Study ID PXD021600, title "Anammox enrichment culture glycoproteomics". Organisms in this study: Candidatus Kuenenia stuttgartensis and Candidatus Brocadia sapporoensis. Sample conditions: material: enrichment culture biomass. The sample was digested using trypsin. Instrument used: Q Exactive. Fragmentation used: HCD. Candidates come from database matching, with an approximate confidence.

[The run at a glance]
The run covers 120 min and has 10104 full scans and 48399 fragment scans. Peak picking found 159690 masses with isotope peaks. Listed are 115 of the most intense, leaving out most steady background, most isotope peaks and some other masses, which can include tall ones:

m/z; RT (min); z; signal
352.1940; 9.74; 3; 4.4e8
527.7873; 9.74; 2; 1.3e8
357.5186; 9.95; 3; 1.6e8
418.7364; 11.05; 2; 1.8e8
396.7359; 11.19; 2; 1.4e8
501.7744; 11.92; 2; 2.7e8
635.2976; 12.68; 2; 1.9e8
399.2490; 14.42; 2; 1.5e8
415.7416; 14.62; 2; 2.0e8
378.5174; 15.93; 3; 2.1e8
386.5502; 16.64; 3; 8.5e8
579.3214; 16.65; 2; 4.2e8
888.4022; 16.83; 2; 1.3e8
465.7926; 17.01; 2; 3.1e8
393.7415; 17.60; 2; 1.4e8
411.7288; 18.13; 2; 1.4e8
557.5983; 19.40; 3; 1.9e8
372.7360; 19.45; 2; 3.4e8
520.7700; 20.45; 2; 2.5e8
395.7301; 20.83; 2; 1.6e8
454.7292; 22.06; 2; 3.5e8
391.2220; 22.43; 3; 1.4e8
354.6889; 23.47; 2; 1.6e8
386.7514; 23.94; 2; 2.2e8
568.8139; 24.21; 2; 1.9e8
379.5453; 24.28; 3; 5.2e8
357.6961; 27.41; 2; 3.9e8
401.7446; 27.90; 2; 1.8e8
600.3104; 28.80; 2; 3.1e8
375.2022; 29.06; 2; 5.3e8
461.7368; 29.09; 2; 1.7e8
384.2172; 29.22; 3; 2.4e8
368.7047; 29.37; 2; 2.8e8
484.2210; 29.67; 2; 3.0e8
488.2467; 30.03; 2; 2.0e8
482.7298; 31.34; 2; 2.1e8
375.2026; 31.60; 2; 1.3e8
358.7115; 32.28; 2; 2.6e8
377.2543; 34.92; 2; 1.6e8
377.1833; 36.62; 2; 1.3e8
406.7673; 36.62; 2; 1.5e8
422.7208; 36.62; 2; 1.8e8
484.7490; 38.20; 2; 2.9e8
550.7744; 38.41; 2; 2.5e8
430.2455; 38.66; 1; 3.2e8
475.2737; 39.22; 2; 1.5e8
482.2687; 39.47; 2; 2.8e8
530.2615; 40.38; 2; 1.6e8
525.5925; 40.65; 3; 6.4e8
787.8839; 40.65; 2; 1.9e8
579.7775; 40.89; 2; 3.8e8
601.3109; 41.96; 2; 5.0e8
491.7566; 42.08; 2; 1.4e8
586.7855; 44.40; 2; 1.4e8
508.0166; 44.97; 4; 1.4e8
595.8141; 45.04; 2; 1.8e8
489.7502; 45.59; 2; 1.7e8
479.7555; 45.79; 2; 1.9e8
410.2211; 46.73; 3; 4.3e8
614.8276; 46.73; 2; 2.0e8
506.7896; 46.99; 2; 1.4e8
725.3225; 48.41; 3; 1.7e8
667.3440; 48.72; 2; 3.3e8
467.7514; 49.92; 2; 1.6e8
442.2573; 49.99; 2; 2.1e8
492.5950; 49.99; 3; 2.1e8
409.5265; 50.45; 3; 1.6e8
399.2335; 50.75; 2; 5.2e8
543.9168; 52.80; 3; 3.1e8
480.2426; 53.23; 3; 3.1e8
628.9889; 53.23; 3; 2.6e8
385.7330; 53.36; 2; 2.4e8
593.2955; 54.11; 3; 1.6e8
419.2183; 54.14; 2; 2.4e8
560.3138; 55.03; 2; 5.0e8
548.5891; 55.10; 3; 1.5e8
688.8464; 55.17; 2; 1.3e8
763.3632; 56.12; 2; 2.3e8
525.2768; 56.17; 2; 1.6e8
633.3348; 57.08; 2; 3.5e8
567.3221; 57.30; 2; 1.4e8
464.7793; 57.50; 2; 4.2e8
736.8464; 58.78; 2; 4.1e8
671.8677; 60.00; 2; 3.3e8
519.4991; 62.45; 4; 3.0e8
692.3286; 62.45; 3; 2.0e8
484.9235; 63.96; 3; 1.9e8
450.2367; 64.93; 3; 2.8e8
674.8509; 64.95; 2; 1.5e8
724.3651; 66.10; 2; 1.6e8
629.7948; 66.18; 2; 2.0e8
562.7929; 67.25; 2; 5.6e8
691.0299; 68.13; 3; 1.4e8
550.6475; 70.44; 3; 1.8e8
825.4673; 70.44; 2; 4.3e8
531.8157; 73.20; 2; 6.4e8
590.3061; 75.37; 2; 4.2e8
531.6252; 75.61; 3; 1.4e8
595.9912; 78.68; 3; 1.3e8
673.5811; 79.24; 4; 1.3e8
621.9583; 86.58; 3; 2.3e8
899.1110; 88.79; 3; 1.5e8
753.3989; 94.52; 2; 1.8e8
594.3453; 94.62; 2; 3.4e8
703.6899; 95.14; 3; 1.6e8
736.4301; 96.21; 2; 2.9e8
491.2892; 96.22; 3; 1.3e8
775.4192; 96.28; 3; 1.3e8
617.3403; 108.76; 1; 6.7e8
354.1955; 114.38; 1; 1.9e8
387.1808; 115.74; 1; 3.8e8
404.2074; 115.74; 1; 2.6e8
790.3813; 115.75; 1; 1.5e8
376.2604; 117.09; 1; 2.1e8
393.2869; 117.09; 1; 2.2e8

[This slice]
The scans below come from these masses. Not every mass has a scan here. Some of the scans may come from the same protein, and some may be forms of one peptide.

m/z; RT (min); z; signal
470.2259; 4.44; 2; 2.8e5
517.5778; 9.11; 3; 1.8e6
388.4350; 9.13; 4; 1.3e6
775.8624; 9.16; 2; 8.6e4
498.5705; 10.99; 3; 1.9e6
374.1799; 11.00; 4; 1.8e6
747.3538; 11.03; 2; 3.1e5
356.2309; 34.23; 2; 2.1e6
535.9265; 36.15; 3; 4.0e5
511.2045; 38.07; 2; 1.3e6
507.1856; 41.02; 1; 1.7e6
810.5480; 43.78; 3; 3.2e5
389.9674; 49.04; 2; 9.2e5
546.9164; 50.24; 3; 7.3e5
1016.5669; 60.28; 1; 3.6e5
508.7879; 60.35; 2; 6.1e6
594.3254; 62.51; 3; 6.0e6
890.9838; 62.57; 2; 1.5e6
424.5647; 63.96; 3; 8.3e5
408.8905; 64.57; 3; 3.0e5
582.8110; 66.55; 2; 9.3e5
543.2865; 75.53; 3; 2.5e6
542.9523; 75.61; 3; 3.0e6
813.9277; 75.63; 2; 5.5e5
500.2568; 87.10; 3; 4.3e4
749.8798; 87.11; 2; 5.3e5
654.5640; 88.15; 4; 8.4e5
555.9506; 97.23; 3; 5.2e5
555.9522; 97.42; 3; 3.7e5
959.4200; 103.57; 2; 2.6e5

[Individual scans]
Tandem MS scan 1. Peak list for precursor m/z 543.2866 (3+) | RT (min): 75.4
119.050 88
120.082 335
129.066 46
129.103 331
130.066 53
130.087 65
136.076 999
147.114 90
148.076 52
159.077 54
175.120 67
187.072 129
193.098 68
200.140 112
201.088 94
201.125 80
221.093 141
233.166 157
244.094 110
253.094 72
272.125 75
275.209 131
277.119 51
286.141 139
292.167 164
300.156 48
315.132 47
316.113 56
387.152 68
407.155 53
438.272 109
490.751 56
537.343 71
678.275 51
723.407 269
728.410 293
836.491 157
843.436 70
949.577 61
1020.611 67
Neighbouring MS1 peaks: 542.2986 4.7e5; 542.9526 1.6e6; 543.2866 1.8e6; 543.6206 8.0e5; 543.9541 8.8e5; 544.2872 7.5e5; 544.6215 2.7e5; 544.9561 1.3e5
Assignments: 147.114 = y1 +K | 275.209 = y2 +K | 438.272 = y3 +Y | 537.343 = y4 +V | 723.407 = y6 +GE | 836.491 = y7 +L | 949.577 = y8 +L | 1020.611 = y9 +A | 221.093 = b2 +YG | 407.155 = b4 +AD | 678.275 = b7 +AEA | 129.103 = y1-H2O | 130.087 = y1-NH3 | 193.098 = a2 | 129.066 = internal GA | 159.077 = internal AD-CO | 187.072 = internal AD | 201.088 = internal AE | 244.094 = internal GAD | 272.125 = internal AEA | 286.141 = internal GEV | 292.167 = internal YK | 300.156 = internal LGE | 315.132 = internal GADA | 316.113 = internal DAE | 387.152 = internal ADAE | 136.076 = imm. Y
Top candidate: YGADAEALLGEVYKK isolated at M+1 (very strong, 99%)
From: L-2-amino-thiazoline-4-carboxylic acid hydrolase (kuste2771, Q1Q0K5, Kuenenia stuttgartiensis)

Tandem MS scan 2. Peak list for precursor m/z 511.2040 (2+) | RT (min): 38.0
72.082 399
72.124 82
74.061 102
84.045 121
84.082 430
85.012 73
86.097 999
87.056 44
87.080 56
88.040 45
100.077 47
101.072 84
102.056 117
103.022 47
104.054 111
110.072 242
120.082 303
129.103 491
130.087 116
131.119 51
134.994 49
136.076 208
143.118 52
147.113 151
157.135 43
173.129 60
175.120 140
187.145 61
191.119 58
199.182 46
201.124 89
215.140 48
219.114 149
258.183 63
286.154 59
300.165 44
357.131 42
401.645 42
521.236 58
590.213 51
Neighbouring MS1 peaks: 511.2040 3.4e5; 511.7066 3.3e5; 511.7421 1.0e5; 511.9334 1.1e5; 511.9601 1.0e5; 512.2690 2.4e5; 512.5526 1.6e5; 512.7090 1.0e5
Assignments: no assignments
Top candidate: unknown

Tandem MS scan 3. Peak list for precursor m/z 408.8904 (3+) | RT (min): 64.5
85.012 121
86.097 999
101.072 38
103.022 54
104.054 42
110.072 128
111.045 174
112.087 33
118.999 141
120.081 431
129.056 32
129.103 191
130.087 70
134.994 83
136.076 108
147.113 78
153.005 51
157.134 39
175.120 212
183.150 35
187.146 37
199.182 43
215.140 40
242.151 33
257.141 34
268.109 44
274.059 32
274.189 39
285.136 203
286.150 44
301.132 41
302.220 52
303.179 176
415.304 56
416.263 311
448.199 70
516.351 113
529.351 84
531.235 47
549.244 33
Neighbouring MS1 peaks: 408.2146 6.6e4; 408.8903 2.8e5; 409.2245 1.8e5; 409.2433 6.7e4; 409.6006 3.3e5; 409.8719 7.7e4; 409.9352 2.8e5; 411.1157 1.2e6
Assignments: 175.120 = y1 +R | 303.179 = y2 +Q | 416.263 = y3 +L | 529.351 = y4 +L | 285.136 = b2 +FH | 448.199 = b3 +Y | 549.244 = b4 +T | 286.150 = y2-NH3 | 531.235 = b4-H2O | 257.141 = a2 | 242.151 = internal LQ | 301.132 = internal HY | 86.097 = imm. L/I | 101.072 = imm. Q | 110.072 = imm. H | 112.087 = imm. R-NH3 | 120.081 = imm. F | 136.076 = imm. Y
Top candidate: FHYTFLLQR (very strong, 98%)
From: Uncharacterized protein (KsCSTR_06800, Q1PZP7, Kuenenia stuttgartiensis)

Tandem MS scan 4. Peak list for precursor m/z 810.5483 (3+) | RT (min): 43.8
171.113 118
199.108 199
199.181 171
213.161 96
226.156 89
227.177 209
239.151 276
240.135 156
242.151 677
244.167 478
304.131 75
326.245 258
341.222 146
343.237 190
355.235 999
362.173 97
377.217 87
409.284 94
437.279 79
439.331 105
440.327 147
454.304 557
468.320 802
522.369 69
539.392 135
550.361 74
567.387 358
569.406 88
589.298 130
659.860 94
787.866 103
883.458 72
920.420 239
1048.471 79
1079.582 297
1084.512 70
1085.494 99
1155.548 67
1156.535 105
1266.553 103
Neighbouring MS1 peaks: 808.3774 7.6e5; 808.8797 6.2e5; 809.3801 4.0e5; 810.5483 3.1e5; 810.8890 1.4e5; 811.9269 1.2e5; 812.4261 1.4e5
Assignments: no assignments
Top candidate: no reliable match

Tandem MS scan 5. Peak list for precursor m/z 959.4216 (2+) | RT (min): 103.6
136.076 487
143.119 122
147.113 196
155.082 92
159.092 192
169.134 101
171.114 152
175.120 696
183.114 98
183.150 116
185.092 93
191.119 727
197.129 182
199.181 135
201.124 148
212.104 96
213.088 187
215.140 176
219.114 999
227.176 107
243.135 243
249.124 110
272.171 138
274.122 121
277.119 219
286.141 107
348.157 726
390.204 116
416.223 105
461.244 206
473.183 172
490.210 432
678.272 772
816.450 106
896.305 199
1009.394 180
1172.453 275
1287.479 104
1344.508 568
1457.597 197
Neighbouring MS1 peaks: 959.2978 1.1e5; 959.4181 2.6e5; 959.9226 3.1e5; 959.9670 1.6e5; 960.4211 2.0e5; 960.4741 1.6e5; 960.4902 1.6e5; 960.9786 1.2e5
Assignments: 175.120 = y1 +R | 490.210 = y4 +PCD | 678.272 = y6 +GM | 896.305 = y8 +CD | 1009.394 = y9 +L | 1172.453 = y10 +Y | 1287.479 = y11 +D | 1344.508 = y12 +G | 1457.597 = y13 +L | 219.114 = b2 +AF | 348.157 = b3 +E | 461.244 = b4 +L | 473.183 = y4-NH3 | 191.119 = a2 | 143.119 = internal LG-CO | 171.114 = internal LG | 199.181 = internal LL-CO | 215.140 = internal EL-CO | 227.176 = internal LL | 243.135 = internal EL | 249.124 = internal FE-CO | 277.119 = internal FE | 286.141 = internal LGD | 390.204 = internal FEL | 136.076 = imm. Y
Top candidate: AFELLGDYLCDGMPCDR (very strong, 99%)
From: L-2-amino-thiazoline-4-carboxylic acid hydrolase (kuste2771, Q1Q0K5, Kuenenia stuttgartiensis)

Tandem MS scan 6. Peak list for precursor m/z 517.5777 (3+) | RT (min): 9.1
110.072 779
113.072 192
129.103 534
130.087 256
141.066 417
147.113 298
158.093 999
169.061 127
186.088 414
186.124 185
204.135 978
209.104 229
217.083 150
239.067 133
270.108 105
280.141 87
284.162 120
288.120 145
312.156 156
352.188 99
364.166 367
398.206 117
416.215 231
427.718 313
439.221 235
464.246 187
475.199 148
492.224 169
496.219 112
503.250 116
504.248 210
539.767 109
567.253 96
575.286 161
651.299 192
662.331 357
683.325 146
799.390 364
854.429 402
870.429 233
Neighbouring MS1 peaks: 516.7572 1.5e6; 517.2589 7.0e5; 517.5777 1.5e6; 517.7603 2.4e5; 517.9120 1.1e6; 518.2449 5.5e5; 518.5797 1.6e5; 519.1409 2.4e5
Assignments: 147.113 = y1 +K | 204.135 = y2 +G | 364.166 = y3 +C(cam) | 492.224 = y4 +Q | 662.331 = y6 +GI | 799.390 = y7 +H | 870.429 = y8 +A | 504.248 = y9 2+ +H | 539.767 = y10 2+ +A | 575.286 = y11 2+ +A | 683.325 = y13 2+ +SE | 186.088 = b2 +NA | 129.103 = y1-H2O | 130.087 = y1-NH3 | 186.124 = y2-H2O | 475.199 = y4-NH3 | 169.061 = b2-NH3 | 158.093 = a2 | 209.104 = internal AH | 217.083 = internal SE | 270.108 = internal ASE-H2O | 280.141 = internal AAH | 288.120 = internal ASE | 110.072 = imm. H
Top candidate: NASEAAHAHGIQC(cam)GK (very strong, 99%)
From: L-2-amino-thiazoline-4-carboxylic acid hydrolase (kuste2771, Q1Q0K5, Kuenenia stuttgartiensis)

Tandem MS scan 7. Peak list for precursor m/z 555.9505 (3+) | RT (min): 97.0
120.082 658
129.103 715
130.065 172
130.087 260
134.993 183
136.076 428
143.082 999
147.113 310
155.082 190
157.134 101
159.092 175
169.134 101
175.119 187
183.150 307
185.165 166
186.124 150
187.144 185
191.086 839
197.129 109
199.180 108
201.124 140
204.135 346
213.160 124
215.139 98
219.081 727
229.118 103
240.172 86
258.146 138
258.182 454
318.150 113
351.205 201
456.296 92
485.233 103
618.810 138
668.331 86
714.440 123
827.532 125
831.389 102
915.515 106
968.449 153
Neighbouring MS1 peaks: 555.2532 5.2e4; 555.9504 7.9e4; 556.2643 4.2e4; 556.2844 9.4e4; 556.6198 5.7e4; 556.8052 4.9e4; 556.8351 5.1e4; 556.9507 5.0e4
Assignments: 147.113 = y1 +K | 204.135 = y2 +G | 351.205 = y3 +F | 668.331 = y5 +WM | 831.389 = y6 +Y | 968.449 = y7 +H | 219.081 = b2 +SM | 318.150 = b3 +V | 129.103 = y1-H2O | 130.087 = y1-NH3 | 186.124 = y2-H2O | 191.086 = a2 | 155.082 = internal GP | 185.165 = internal VL-CO | 213.160 = internal VL | 120.082 = imm. F | 136.076 = imm. Y | 159.092 = imm. W
Top candidate: SMVLGPIHYWMFGK (very strong, 99%)
From: L-2-amino-thiazoline-4-carboxylic acid hydrolase (kuste2771, Q1Q0K5, Kuenenia stuttgartiensis)

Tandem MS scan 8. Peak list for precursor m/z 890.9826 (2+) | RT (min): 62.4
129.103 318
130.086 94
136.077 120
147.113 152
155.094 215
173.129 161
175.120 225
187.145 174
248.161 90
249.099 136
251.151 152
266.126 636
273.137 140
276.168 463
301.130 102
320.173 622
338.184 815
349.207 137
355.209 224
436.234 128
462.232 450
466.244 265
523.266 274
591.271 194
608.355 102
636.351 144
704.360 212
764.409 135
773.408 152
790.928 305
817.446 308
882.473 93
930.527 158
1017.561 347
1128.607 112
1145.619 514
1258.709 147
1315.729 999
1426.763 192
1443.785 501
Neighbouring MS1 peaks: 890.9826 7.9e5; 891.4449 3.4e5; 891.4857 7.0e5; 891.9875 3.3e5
Assignments: 175.120 = y1 +R | 276.168 = y2 +T | 462.232 = y4 +GE | 591.271 = y5 +E | 704.360 = y6 +I | 817.446 = y7 +I | 930.527 = y8 +I | 1017.561 = y9 +S | 1145.619 = y10 +Q | 1258.709 = y11 +I | 1315.729 = y12 +G | 1443.785 = y13 +Q | 790.928 = y14 2+ +H | 338.184 = b3 +SIH | 466.244 = b4 +Q | 523.266 = b5 +G | 636.351 = b6 +I | 764.409 = b7 +Q | 1426.763 = y13-NH3 | 320.173 = b3-H2O | 173.129 = a2 | 608.355 = a6 | 882.473 = p-NH3 2+ | 251.151 = internal IH | 266.126 = internal HQ | 436.234 = internal IHQG
Top candidate: SIHQGIQSIIIEGETR (very strong, 99%)
From: L-2-amino-thiazoline-4-carboxylic acid hydrolase (kuste2771, Q1Q0K5, Kuenenia stuttgartiensis)

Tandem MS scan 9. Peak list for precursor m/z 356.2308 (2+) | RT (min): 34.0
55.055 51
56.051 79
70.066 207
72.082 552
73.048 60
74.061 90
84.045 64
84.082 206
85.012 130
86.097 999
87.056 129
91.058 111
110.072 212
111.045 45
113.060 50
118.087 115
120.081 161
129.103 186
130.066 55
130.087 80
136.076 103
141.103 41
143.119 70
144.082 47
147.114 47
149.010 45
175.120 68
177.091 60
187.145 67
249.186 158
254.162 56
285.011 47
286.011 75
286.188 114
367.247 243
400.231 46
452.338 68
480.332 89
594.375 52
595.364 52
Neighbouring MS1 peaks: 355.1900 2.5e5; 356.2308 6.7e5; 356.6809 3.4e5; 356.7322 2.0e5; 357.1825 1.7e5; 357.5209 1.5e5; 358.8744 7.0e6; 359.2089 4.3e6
Assignments: no assignments
Top candidate: no reliable match

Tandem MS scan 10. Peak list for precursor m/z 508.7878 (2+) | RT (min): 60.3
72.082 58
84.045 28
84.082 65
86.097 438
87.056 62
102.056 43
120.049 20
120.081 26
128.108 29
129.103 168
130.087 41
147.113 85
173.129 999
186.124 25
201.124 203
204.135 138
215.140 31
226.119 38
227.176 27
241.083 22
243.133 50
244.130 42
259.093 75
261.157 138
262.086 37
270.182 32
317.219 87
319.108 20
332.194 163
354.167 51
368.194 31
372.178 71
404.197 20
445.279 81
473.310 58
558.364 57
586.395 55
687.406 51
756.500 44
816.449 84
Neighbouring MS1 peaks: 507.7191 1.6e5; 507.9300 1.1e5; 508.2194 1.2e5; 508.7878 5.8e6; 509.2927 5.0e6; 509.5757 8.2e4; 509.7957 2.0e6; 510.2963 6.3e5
Assignments: 147.113 = y1 +K | 261.157 = y2 +N | 332.194 = y3 +A | 445.279 = y4 +L | 558.364 = y5 +L | 687.406 = y6 +E | 816.449 = y7 +E | 201.124 = b2 +SL | 129.103 = y1-H2O | 130.087 = y1-NH3 | 244.130 = y2-NH3 | 173.129 = a2 | 215.140 = internal LE-CO | 227.176 = internal LL | 241.083 = internal EE-H2O | 243.133 = internal LE | 259.093 = internal EE | 354.167 = internal LEE-H2O | 372.178 = internal LEE | 84.045 = imm. E-H2O | 84.082 = imm. K-NH3 | 86.097 = imm. L/I | 87.056 = imm. N | 102.056 = imm. E
Top candidate: SLEELLANK (very strong, 99%)
From: L-2-amino-thiazoline-4-carboxylic acid hydrolase (kuste2771, Q1Q0K5, Kuenenia stuttgartiensis)
Another precursor seems to contribute: GGM(ox)GLLGVIGK [z=2] - 204.135 = y2 | 262.086 = b3 | 317.219 = y3 | 319.108 = b4 | 473.310 = y5 | 586.395 = y6 | 756.500 = y8

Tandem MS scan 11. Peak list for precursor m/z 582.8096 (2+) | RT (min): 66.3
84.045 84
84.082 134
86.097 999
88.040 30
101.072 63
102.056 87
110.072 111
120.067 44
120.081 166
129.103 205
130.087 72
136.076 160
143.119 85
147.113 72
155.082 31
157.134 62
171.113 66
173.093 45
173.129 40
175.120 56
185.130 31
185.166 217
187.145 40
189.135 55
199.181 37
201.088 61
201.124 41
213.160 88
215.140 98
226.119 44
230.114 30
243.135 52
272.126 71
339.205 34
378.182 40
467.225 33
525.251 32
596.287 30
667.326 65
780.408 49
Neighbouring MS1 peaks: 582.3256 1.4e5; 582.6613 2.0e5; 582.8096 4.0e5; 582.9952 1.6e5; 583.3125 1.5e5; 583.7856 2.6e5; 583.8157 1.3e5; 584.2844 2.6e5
Assignments: 147.113 = y1 +K | 378.182 = y3 +C(cam)A | 525.251 = y4 +F | 596.287 = y5 +A | 667.326 = y6 +A | 780.408 = y7 +I | 201.088 = b2 +EA | 272.126 = b3 +A | 129.103 = y1-H2O | 130.087 = y1-NH3 | 201.124 = y2-NH3 | 102.056 = a1 | 173.093 = a2 | 157.134 = internal AI-CO | 185.130 = internal AI | 84.045 = imm. E-H2O | 84.082 = imm. K-NH3 | 86.097 = imm. L/I | 120.081 = imm. F
Top candidate: EAAIIAAFC(cam)AK (very strong, 99%)
From: L-2-amino-thiazoline-4-carboxylic acid hydrolase (kuste2771, Q1Q0K5, Kuenenia stuttgartiensis)

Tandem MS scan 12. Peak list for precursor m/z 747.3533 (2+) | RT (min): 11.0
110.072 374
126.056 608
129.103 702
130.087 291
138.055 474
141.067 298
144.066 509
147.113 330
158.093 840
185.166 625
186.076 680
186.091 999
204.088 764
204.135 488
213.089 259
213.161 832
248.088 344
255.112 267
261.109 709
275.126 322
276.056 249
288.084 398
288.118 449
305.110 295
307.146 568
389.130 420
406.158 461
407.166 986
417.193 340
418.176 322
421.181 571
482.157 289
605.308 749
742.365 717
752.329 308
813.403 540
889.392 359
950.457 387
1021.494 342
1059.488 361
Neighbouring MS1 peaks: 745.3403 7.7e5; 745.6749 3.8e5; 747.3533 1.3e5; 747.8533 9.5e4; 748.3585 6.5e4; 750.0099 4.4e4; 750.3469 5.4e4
Against scan 6, this peptide measures about 57.02 Da lighter. Recurring here: that scan's b2, y1 and y2. Moved by the same mass: that scan's y3 to 307.146, y6 to 605.308, y7 to 742.365, y8 to 813.403.
Assignments: 147.113 = y1 +K | 204.135 = y2 +G | 307.146 = y3 +C | 605.308 = y6 +GIQ | 742.365 = y7 +H | 813.403 = y8 +A | 950.457 = y9 +H | 1021.494 = y10 +A | 186.091 = b2 +NA | 752.329 = b8 | 889.392 = b9 +H | 1059.488 = b11 +GI | 129.103 = y1-H2O | 130.087 = y1-NH3 | 417.193 = y4-H2O | 418.176 = y4-NH3 | 255.112 = b3-H2O | 158.093 = a2 | 288.118 = internal ASE | 110.072 = imm. H
Top candidate: NASEAAHAHGIQCGK (very strong, 99%)
From: L-2-amino-thiazoline-4-carboxylic acid hydrolase (kuste2771, Q1Q0K5, Kuenenia stuttgartiensis)

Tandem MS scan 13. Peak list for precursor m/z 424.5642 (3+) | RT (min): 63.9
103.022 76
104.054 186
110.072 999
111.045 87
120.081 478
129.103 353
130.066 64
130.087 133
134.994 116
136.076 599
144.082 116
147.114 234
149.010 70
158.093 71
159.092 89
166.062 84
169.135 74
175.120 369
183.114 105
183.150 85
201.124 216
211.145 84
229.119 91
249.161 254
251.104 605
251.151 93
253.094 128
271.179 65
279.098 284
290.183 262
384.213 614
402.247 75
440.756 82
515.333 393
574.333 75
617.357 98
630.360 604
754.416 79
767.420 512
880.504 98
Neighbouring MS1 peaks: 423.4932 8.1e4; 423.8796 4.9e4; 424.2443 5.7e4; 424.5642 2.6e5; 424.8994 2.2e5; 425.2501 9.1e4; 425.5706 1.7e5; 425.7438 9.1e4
Assignments: 175.120 = y1 +R | 402.247 = y3 +NL | 515.333 = y4 +L | 630.360 = y5 +D | 767.420 = y6 +H | 384.213 = y6 2+ | 880.504 = y7 +I | 440.756 = y7 2+ | 229.119 = b2 +ID | 158.093 = y1-NH3 | 271.179 = y2-NH3 | 201.124 = a2 | 251.104 = internal DY-CO | 251.151 = internal IH | 253.094 = internal HD | 279.098 = internal DY | 110.072 = imm. H | 136.076 = imm. Y
Top candidate: IDYIHDLNLR (very strong, 99%)
From: Multifunctional fusion protein (aroD, Q1Q0M3, Kuenenia stuttgartiensis)

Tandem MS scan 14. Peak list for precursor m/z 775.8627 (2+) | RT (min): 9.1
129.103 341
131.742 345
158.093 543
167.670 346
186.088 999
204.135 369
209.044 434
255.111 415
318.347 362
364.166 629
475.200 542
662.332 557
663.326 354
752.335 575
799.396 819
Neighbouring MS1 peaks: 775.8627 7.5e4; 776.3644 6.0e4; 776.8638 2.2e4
Same neutral mass as scan 6, at another charge and at about the same time. Shared peaks include scan 6's b2, y2, y3, y6 and y7.
Assignments: 204.135 = y2 +GK | 364.166 = y3 +C(cam) | 662.332 = y6 +GIQ | 799.396 = y7 +H | 186.088 = b2 +NA | 752.335 = b8 | 129.103 = y1-H2O | 475.200 = y4-NH3 | 255.111 = b3-H2O | 158.093 = a2
Top candidate: NASEAAHAHGIQC(cam)GK (strong, 90%)
From: L-2-amino-thiazoline-4-carboxylic acid hydrolase (kuste2771, Q1Q0K5, Kuenenia stuttgartiensis)

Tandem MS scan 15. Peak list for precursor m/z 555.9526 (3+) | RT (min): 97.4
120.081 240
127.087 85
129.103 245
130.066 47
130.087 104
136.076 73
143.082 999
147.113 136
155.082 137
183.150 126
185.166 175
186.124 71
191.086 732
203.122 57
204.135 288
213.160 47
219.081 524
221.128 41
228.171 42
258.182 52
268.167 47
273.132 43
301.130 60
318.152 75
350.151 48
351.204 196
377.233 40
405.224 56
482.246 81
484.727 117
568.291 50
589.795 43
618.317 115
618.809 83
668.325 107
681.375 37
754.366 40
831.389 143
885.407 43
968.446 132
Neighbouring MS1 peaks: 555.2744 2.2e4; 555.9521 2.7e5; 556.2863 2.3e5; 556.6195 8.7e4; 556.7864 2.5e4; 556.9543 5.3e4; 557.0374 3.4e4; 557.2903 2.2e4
The same precursor as scan 7 and at about the same time. The peaks in common include that scan's b2, b3, y1, y2, y3, y5, y6 and y7.
Assignments: 147.113 = y1 +K | 204.135 = y2 +G | 351.204 = y3 +F | 482.246 = y4 +M | 668.325 = y5 +W | 831.389 = y6 +Y | 968.446 = y7 +H | 484.727 = y7 2+ | 589.795 = y9 2+ +PI | 219.081 = b2 +SM | 318.152 = b3 +V | 129.103 = y1-H2O | 130.087 = y1-NH3 | 186.124 = y2-H2O | 191.086 = a2 | 127.087 = internal GP-CO | 155.082 = internal GP | 185.166 = internal VL-CO | 213.160 = internal VL | 268.167 = internal LGP | 301.130 = internal HY | 350.151 = internal YW | 405.224 = internal GPIH | 120.081 = imm. F | 136.076 = imm. Y
Top candidate: SMVLGPIHYWMFGK (very strong, 99%)
From: L-2-amino-thiazoline-4-carboxylic acid hydrolase (kuste2771, Q1Q0K5, Kuenenia stuttgartiensis)

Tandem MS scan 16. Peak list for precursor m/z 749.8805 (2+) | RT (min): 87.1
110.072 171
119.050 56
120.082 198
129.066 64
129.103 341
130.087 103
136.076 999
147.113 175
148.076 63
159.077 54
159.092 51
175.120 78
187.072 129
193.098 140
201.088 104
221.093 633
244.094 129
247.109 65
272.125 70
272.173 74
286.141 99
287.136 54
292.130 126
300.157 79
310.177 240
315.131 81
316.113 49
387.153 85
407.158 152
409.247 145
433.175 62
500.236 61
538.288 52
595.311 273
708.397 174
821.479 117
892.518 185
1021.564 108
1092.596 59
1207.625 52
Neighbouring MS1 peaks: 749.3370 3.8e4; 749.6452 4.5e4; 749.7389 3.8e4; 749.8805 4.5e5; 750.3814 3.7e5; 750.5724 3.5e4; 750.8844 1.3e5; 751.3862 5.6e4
Assignments: 147.113 = y1 +K | 310.177 = y2 +Y | 409.247 = y3 +V | 538.288 = y4 +E | 595.311 = y5 +G | 708.397 = y6 +L | 821.479 = y7 +L | 892.518 = y8 +A | 1021.564 = y9 +E | 1092.596 = y10 +A | 1207.625 = y11 +D | 221.093 = b2 +YG | 292.130 = b3 +A | 407.158 = b4 +D | 129.103 = y1-H2O | 130.087 = y1-NH3 | 193.098 = a2 | 129.066 = internal GA | 159.077 = internal AD-CO | 187.072 = internal AD | 201.088 = internal AE | 244.094 = internal GAD | 272.125 = internal AEA | 286.141 = internal GEV | 300.157 = internal LGE | 315.131 = internal GADA | 316.113 = internal DAE | 387.153 = internal ADAE | 136.076 = imm. Y
Top candidate: YGADAEALLGEVYK (very strong, 99%)
From: L-2-amino-thiazoline-4-carboxylic acid hydrolase (kuste2771, Q1Q0K5, Kuenenia stuttgartiensis)

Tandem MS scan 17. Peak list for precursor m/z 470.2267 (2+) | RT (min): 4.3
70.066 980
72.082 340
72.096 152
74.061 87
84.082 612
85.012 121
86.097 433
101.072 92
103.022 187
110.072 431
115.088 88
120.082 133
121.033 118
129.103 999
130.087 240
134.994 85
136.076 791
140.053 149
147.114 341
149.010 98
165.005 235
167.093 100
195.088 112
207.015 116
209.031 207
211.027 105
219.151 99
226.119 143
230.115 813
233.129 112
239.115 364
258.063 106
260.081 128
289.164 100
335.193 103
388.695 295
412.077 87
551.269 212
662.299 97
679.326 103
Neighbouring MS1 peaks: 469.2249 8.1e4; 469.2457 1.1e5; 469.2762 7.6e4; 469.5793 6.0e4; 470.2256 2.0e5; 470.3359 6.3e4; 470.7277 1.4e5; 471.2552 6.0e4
Assignments: 147.114 = y1 +K | 335.193 = y3 +ST | 551.269 = y5 +TD | 679.326 = y6 +Q | 388.695 = y7 2+ +P | 129.103 = y1-H2O | 130.087 = y1-NH3 | 662.299 = y6-NH3 | 233.129 = a2 | 70.066 = imm. P | 74.061 = imm. T | 84.082 = imm. K-NH3 | 101.072 = imm. Q | 136.076 = imm. Y
Top candidate: YPQTDSTK (very strong, 99%)
From: L-2-amino-thiazoline-4-carboxylic acid hydrolase (kuste2771, Q1Q0K5, Kuenenia stuttgartiensis)

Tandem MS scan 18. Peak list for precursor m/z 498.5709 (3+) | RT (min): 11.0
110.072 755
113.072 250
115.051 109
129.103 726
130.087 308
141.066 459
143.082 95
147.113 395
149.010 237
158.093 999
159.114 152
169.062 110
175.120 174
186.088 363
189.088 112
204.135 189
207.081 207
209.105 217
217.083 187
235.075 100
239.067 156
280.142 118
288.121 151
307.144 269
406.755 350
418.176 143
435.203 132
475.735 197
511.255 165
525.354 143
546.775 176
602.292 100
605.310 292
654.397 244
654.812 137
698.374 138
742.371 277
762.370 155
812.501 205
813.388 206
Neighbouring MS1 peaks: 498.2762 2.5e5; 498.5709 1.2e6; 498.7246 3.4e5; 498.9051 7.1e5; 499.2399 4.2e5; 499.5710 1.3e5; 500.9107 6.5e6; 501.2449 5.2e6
Same neutral mass as scan 12, at another charge and at about the same time. Shared peaks include scan 12's b2, y1, y2, y3, y6 and y7.
Assignments: 147.113 = y1 +K | 204.135 = y2 +G | 307.144 = y3 +C | 435.203 = y4 +Q | 605.310 = y6 +GI | 742.371 = y7 +H | 475.735 = y9 2+ +HA | 511.255 = y10 2+ +A | 546.775 = y11 2+ +A | 654.812 = y13 2+ +SE | 186.088 = b2 +NA | 129.103 = y1-H2O | 130.087 = y1-NH3 | 418.176 = y4-NH3 | 602.292 = y12-H2O 2+ | 169.062 = b2-NH3 | 158.093 = a2 | 143.082 = internal AA | 189.088 = internal SE-CO | 209.105 = internal AH | 217.083 = internal SE | 280.142 = internal AAH | 288.121 = internal ASE | 110.072 = imm. H
Top candidate: NASEAAHAHGIQCGK (very strong, 99%)
From: L-2-amino-thiazoline-4-carboxylic acid hydrolase (kuste2771, Q1Q0K5, Kuenenia stuttgartiensis)

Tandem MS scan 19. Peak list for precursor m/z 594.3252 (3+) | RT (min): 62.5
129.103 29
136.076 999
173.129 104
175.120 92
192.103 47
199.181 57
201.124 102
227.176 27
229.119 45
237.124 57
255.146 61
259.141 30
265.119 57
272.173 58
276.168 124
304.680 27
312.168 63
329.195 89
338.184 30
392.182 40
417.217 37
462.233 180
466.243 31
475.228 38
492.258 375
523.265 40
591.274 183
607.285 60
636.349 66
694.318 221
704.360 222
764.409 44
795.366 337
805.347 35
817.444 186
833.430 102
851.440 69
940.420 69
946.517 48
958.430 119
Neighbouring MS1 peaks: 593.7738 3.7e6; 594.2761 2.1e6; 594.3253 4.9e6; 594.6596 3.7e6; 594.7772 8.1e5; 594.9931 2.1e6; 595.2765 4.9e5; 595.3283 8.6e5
The same neutral mass as scan 8, in a different charge state and at about the same time. Recurring here: scan 8's b6, b7, y1, y2, y4, y5, y6 and y7.
Assignments: 175.120 = y1 +R | 276.168 = y2 +T | 462.233 = y4 +GE | 591.274 = y5 +E | 704.360 = y6 +I | 817.444 = y7 +I | 201.124 = b2 +SI | 338.184 = b3 +H | 466.243 = b4 +Q | 523.265 = b5 +G | 636.349 = b6 +I | 764.409 = b7 +Q | 851.440 = b8 +S | 259.141 = y2-NH3 | 833.430 = b8-H2O | 417.217 = b8-H2O 2+ | 946.517 = b9-H2O | 173.129 = a2
Top candidate: SIHQGIQSIIIEGETR (very strong, 99%)
From: L-2-amino-thiazoline-4-carboxylic acid hydrolase (kuste2771, Q1Q0K5, Kuenenia stuttgartiensis)

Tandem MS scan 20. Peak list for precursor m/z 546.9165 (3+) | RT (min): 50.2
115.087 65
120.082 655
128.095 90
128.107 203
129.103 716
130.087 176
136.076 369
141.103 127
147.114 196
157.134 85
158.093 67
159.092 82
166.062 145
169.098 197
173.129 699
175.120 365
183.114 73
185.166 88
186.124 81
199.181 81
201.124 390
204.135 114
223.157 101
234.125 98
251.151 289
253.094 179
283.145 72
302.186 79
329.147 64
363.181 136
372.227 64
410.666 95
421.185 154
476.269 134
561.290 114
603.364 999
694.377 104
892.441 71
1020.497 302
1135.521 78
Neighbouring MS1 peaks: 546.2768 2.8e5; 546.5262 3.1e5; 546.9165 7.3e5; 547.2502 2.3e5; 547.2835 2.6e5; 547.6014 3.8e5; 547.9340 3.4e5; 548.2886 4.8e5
Assignments: no assignments
Top candidate: unknown

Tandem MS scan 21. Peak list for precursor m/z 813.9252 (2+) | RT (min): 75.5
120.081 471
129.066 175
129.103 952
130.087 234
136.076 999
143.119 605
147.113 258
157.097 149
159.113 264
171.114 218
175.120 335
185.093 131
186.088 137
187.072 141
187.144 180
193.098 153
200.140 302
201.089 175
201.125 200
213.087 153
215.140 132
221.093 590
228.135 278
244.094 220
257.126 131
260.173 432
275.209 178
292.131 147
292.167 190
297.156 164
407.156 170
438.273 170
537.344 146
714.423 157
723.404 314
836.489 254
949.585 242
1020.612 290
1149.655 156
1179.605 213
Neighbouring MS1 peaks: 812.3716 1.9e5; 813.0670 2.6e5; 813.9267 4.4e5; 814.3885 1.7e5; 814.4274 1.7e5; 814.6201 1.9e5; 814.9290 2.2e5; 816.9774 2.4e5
Against scan 16, the neutral mass is about 128.09 Da heavier. Shared peaks include that scan's b2, b3, b4 and y1. Shifted by that mass: scan 16's y2 to 438.273 (y3 here), y3 to 537.344 (y4 here), y5 to 723.404 (y6 here), y6 to 836.489 (y7 here), y7 to 949.585 (y8 here).
Assignments: 147.113 = y1 +K | 275.209 = y2 +K | 438.273 = y3 +Y | 537.344 = y4 +V | 723.404 = y6 +GE | 836.489 = y7 +L | 949.585 = y8 +L | 1020.612 = y9 +A | 1149.655 = y10 +E | 221.093 = b2 +YG | 292.131 = b3 +A | 407.156 = b4 +D | 129.103 = y1-H2O | 130.087 = y1-NH3 | 193.098 = a2 | 244.094 = internal GAD | 136.076 = imm. Y
Top candidate: YGADAEALLGEVYKK (very strong, 99%)
From: L-2-amino-thiazoline-4-carboxylic acid hydrolase (kuste2771, Q1Q0K5, Kuenenia stuttgartiensis)

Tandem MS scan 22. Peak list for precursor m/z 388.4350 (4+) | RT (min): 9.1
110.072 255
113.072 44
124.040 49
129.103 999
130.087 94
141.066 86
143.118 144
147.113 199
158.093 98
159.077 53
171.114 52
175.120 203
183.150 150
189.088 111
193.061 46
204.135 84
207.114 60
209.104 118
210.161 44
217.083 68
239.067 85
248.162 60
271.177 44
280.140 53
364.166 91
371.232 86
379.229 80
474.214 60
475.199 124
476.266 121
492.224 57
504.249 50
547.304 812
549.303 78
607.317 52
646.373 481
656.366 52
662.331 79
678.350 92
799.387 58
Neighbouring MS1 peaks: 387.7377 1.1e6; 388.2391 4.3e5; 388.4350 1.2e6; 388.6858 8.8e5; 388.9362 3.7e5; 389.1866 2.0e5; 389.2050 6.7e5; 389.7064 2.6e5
The same neutral mass as scan 14, in a different charge state and at about the same time. Shared peaks include scan 14's y2, y3, y6 and y7.
Assignments: 147.113 = y1 +K | 204.135 = y2 +G | 364.166 = y3 +C(cam) | 492.224 = y4 +Q | 662.331 = y6 +GI | 799.387 = y7 +H | 504.249 = y9 2+ +HA | 129.103 = y1-H2O | 130.087 = y1-NH3 | 474.214 = y4-H2O | 475.199 = y4-NH3 | 158.093 = a2 | 280.140 = internal AAH | 110.072 = imm. H
Top candidate: NASEAAHAHGIQC(cam)GK (very strong, 99%)
From: L-2-amino-thiazoline-4-carboxylic acid hydrolase (kuste2771, Q1Q0K5, Kuenenia stuttgartiensis)

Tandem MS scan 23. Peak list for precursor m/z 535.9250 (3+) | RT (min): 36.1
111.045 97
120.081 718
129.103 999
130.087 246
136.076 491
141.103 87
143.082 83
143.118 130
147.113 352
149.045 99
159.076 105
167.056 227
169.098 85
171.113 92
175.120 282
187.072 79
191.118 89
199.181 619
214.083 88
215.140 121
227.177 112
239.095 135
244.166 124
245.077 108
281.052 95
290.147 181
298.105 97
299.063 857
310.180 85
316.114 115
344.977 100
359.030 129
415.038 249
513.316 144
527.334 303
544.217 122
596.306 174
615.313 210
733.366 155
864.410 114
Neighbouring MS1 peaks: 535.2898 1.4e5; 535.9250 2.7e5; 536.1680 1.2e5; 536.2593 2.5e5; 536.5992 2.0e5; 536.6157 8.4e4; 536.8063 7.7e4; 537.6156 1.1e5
Assignments: 147.113 = y1 +K | 310.180 = y2 +Y | 596.306 = y5 +GQT | 733.366 = y6 +H | 864.410 = y7 +M | 227.177 = b2 +II | 129.103 = y1-H2O | 130.087 = y1-NH3 | 290.147 = y5-NH3 2+ | 199.181 = a2 | 298.105 = internal EDA-H2O | 316.114 = internal EDA | 136.076 = imm. Y
Top candidate: IIEDAAEMHGQTYK (strong, 90%)
From: Putative perosamine synthetase (rfbE, Q1Q1V3, Kuenenia stuttgartiensis)

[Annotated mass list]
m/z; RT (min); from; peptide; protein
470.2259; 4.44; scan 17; YPQTDSTK; L-2-amino-thiazoline-4-carboxylic acid hydrolase (Q1Q0K5)
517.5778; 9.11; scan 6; NASEAAHAHGIQC(cam)GK; L-2-amino-thiazoline-4-carboxylic acid hydrolase (Q1Q0K5)
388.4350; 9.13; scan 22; NASEAAHAHGIQC(cam)GK; L-2-amino-thiazoline-4-carboxylic acid hydrolase (Q1Q0K5)
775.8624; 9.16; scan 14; NASEAAHAHGIQC(cam)GK; L-2-amino-thiazoline-4-carboxylic acid hydrolase (Q1Q0K5)
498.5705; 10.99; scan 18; NASEAAHAHGIQCGK; L-2-amino-thiazoline-4-carboxylic acid hydrolase (Q1Q0K5)
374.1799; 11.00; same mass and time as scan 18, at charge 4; NASEAAHAHGIQCGK; L-2-amino-thiazoline-4-carboxylic acid hydrolase (Q1Q0K5)
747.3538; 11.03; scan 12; NASEAAHAHGIQCGK; L-2-amino-thiazoline-4-carboxylic acid hydrolase (Q1Q0K5)
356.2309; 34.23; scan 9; unassigned; -
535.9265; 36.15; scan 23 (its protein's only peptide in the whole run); IIEDAAEMHGQTYK; rfbE (rests on one peptide)
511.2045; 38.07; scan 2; unassigned; -
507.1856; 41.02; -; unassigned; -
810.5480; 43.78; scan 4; unassigned; -
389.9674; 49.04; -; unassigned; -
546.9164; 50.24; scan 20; unassigned; -
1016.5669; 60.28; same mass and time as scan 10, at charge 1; SLEELLANK; L-2-amino-thiazoline-4-carboxylic acid hydrolase (Q1Q0K5)
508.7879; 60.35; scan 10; SLEELLANK; L-2-amino-thiazoline-4-carboxylic acid hydrolase (Q1Q0K5)
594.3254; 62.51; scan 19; SIHQGIQSIIIEGETR; L-2-amino-thiazoline-4-carboxylic acid hydrolase (Q1Q0K5)
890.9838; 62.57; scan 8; SIHQGIQSIIIEGETR; L-2-amino-thiazoline-4-carboxylic acid hydrolase (Q1Q0K5)
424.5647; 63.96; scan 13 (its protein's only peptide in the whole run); IDYIHDLNLR; aroD (rests on one peptide)
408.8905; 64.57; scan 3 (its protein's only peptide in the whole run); FHYTFLLQR; Uncharacterized protein (Q1PZP7) (rests on one peptide)
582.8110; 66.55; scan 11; EAAIIAAFC(cam)AK; L-2-amino-thiazoline-4-carboxylic acid hydrolase (Q1Q0K5)
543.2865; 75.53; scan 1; YGADAEALLGEVYKK isolated at M+1; L-2-amino-thiazoline-4-carboxylic acid hydrolase (Q1Q0K5)
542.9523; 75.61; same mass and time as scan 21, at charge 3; YGADAEALLGEVYKK; L-2-amino-thiazoline-4-carboxylic acid hydrolase (Q1Q0K5)
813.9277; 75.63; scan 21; YGADAEALLGEVYKK; L-2-amino-thiazoline-4-carboxylic acid hydrolase (Q1Q0K5)
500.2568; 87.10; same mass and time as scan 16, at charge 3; YGADAEALLGEVYK; L-2-amino-thiazoline-4-carboxylic acid hydrolase (Q1Q0K5)
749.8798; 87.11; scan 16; YGADAEALLGEVYK; L-2-amino-thiazoline-4-carboxylic acid hydrolase (Q1Q0K5)
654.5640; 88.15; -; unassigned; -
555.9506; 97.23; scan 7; SMVLGPIHYWMFGK; L-2-amino-thiazoline-4-carboxylic acid hydrolase (Q1Q0K5)
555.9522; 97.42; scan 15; SMVLGPIHYWMFGK; L-2-amino-thiazoline-4-carboxylic acid hydrolase (Q1Q0K5)
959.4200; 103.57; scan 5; AFELLGDYLCDGMPCDR; L-2-amino-thiazoline-4-carboxylic acid hydrolase (Q1Q0K5)

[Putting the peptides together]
- Scans 1, 5, 6, 7, 8, 10, 11, 12, 14, 15, 16, 17, 18, 19, 21 and 22: 9 peptides of L-2-amino-thiazoline-4-carboxylic acid hydrolase (kuste2771, Q1Q0K5, Kuenenia stuttgartiensis). These scans cover residues 10-23, 42-100, 107-121 and 140-156 of its 233 residues.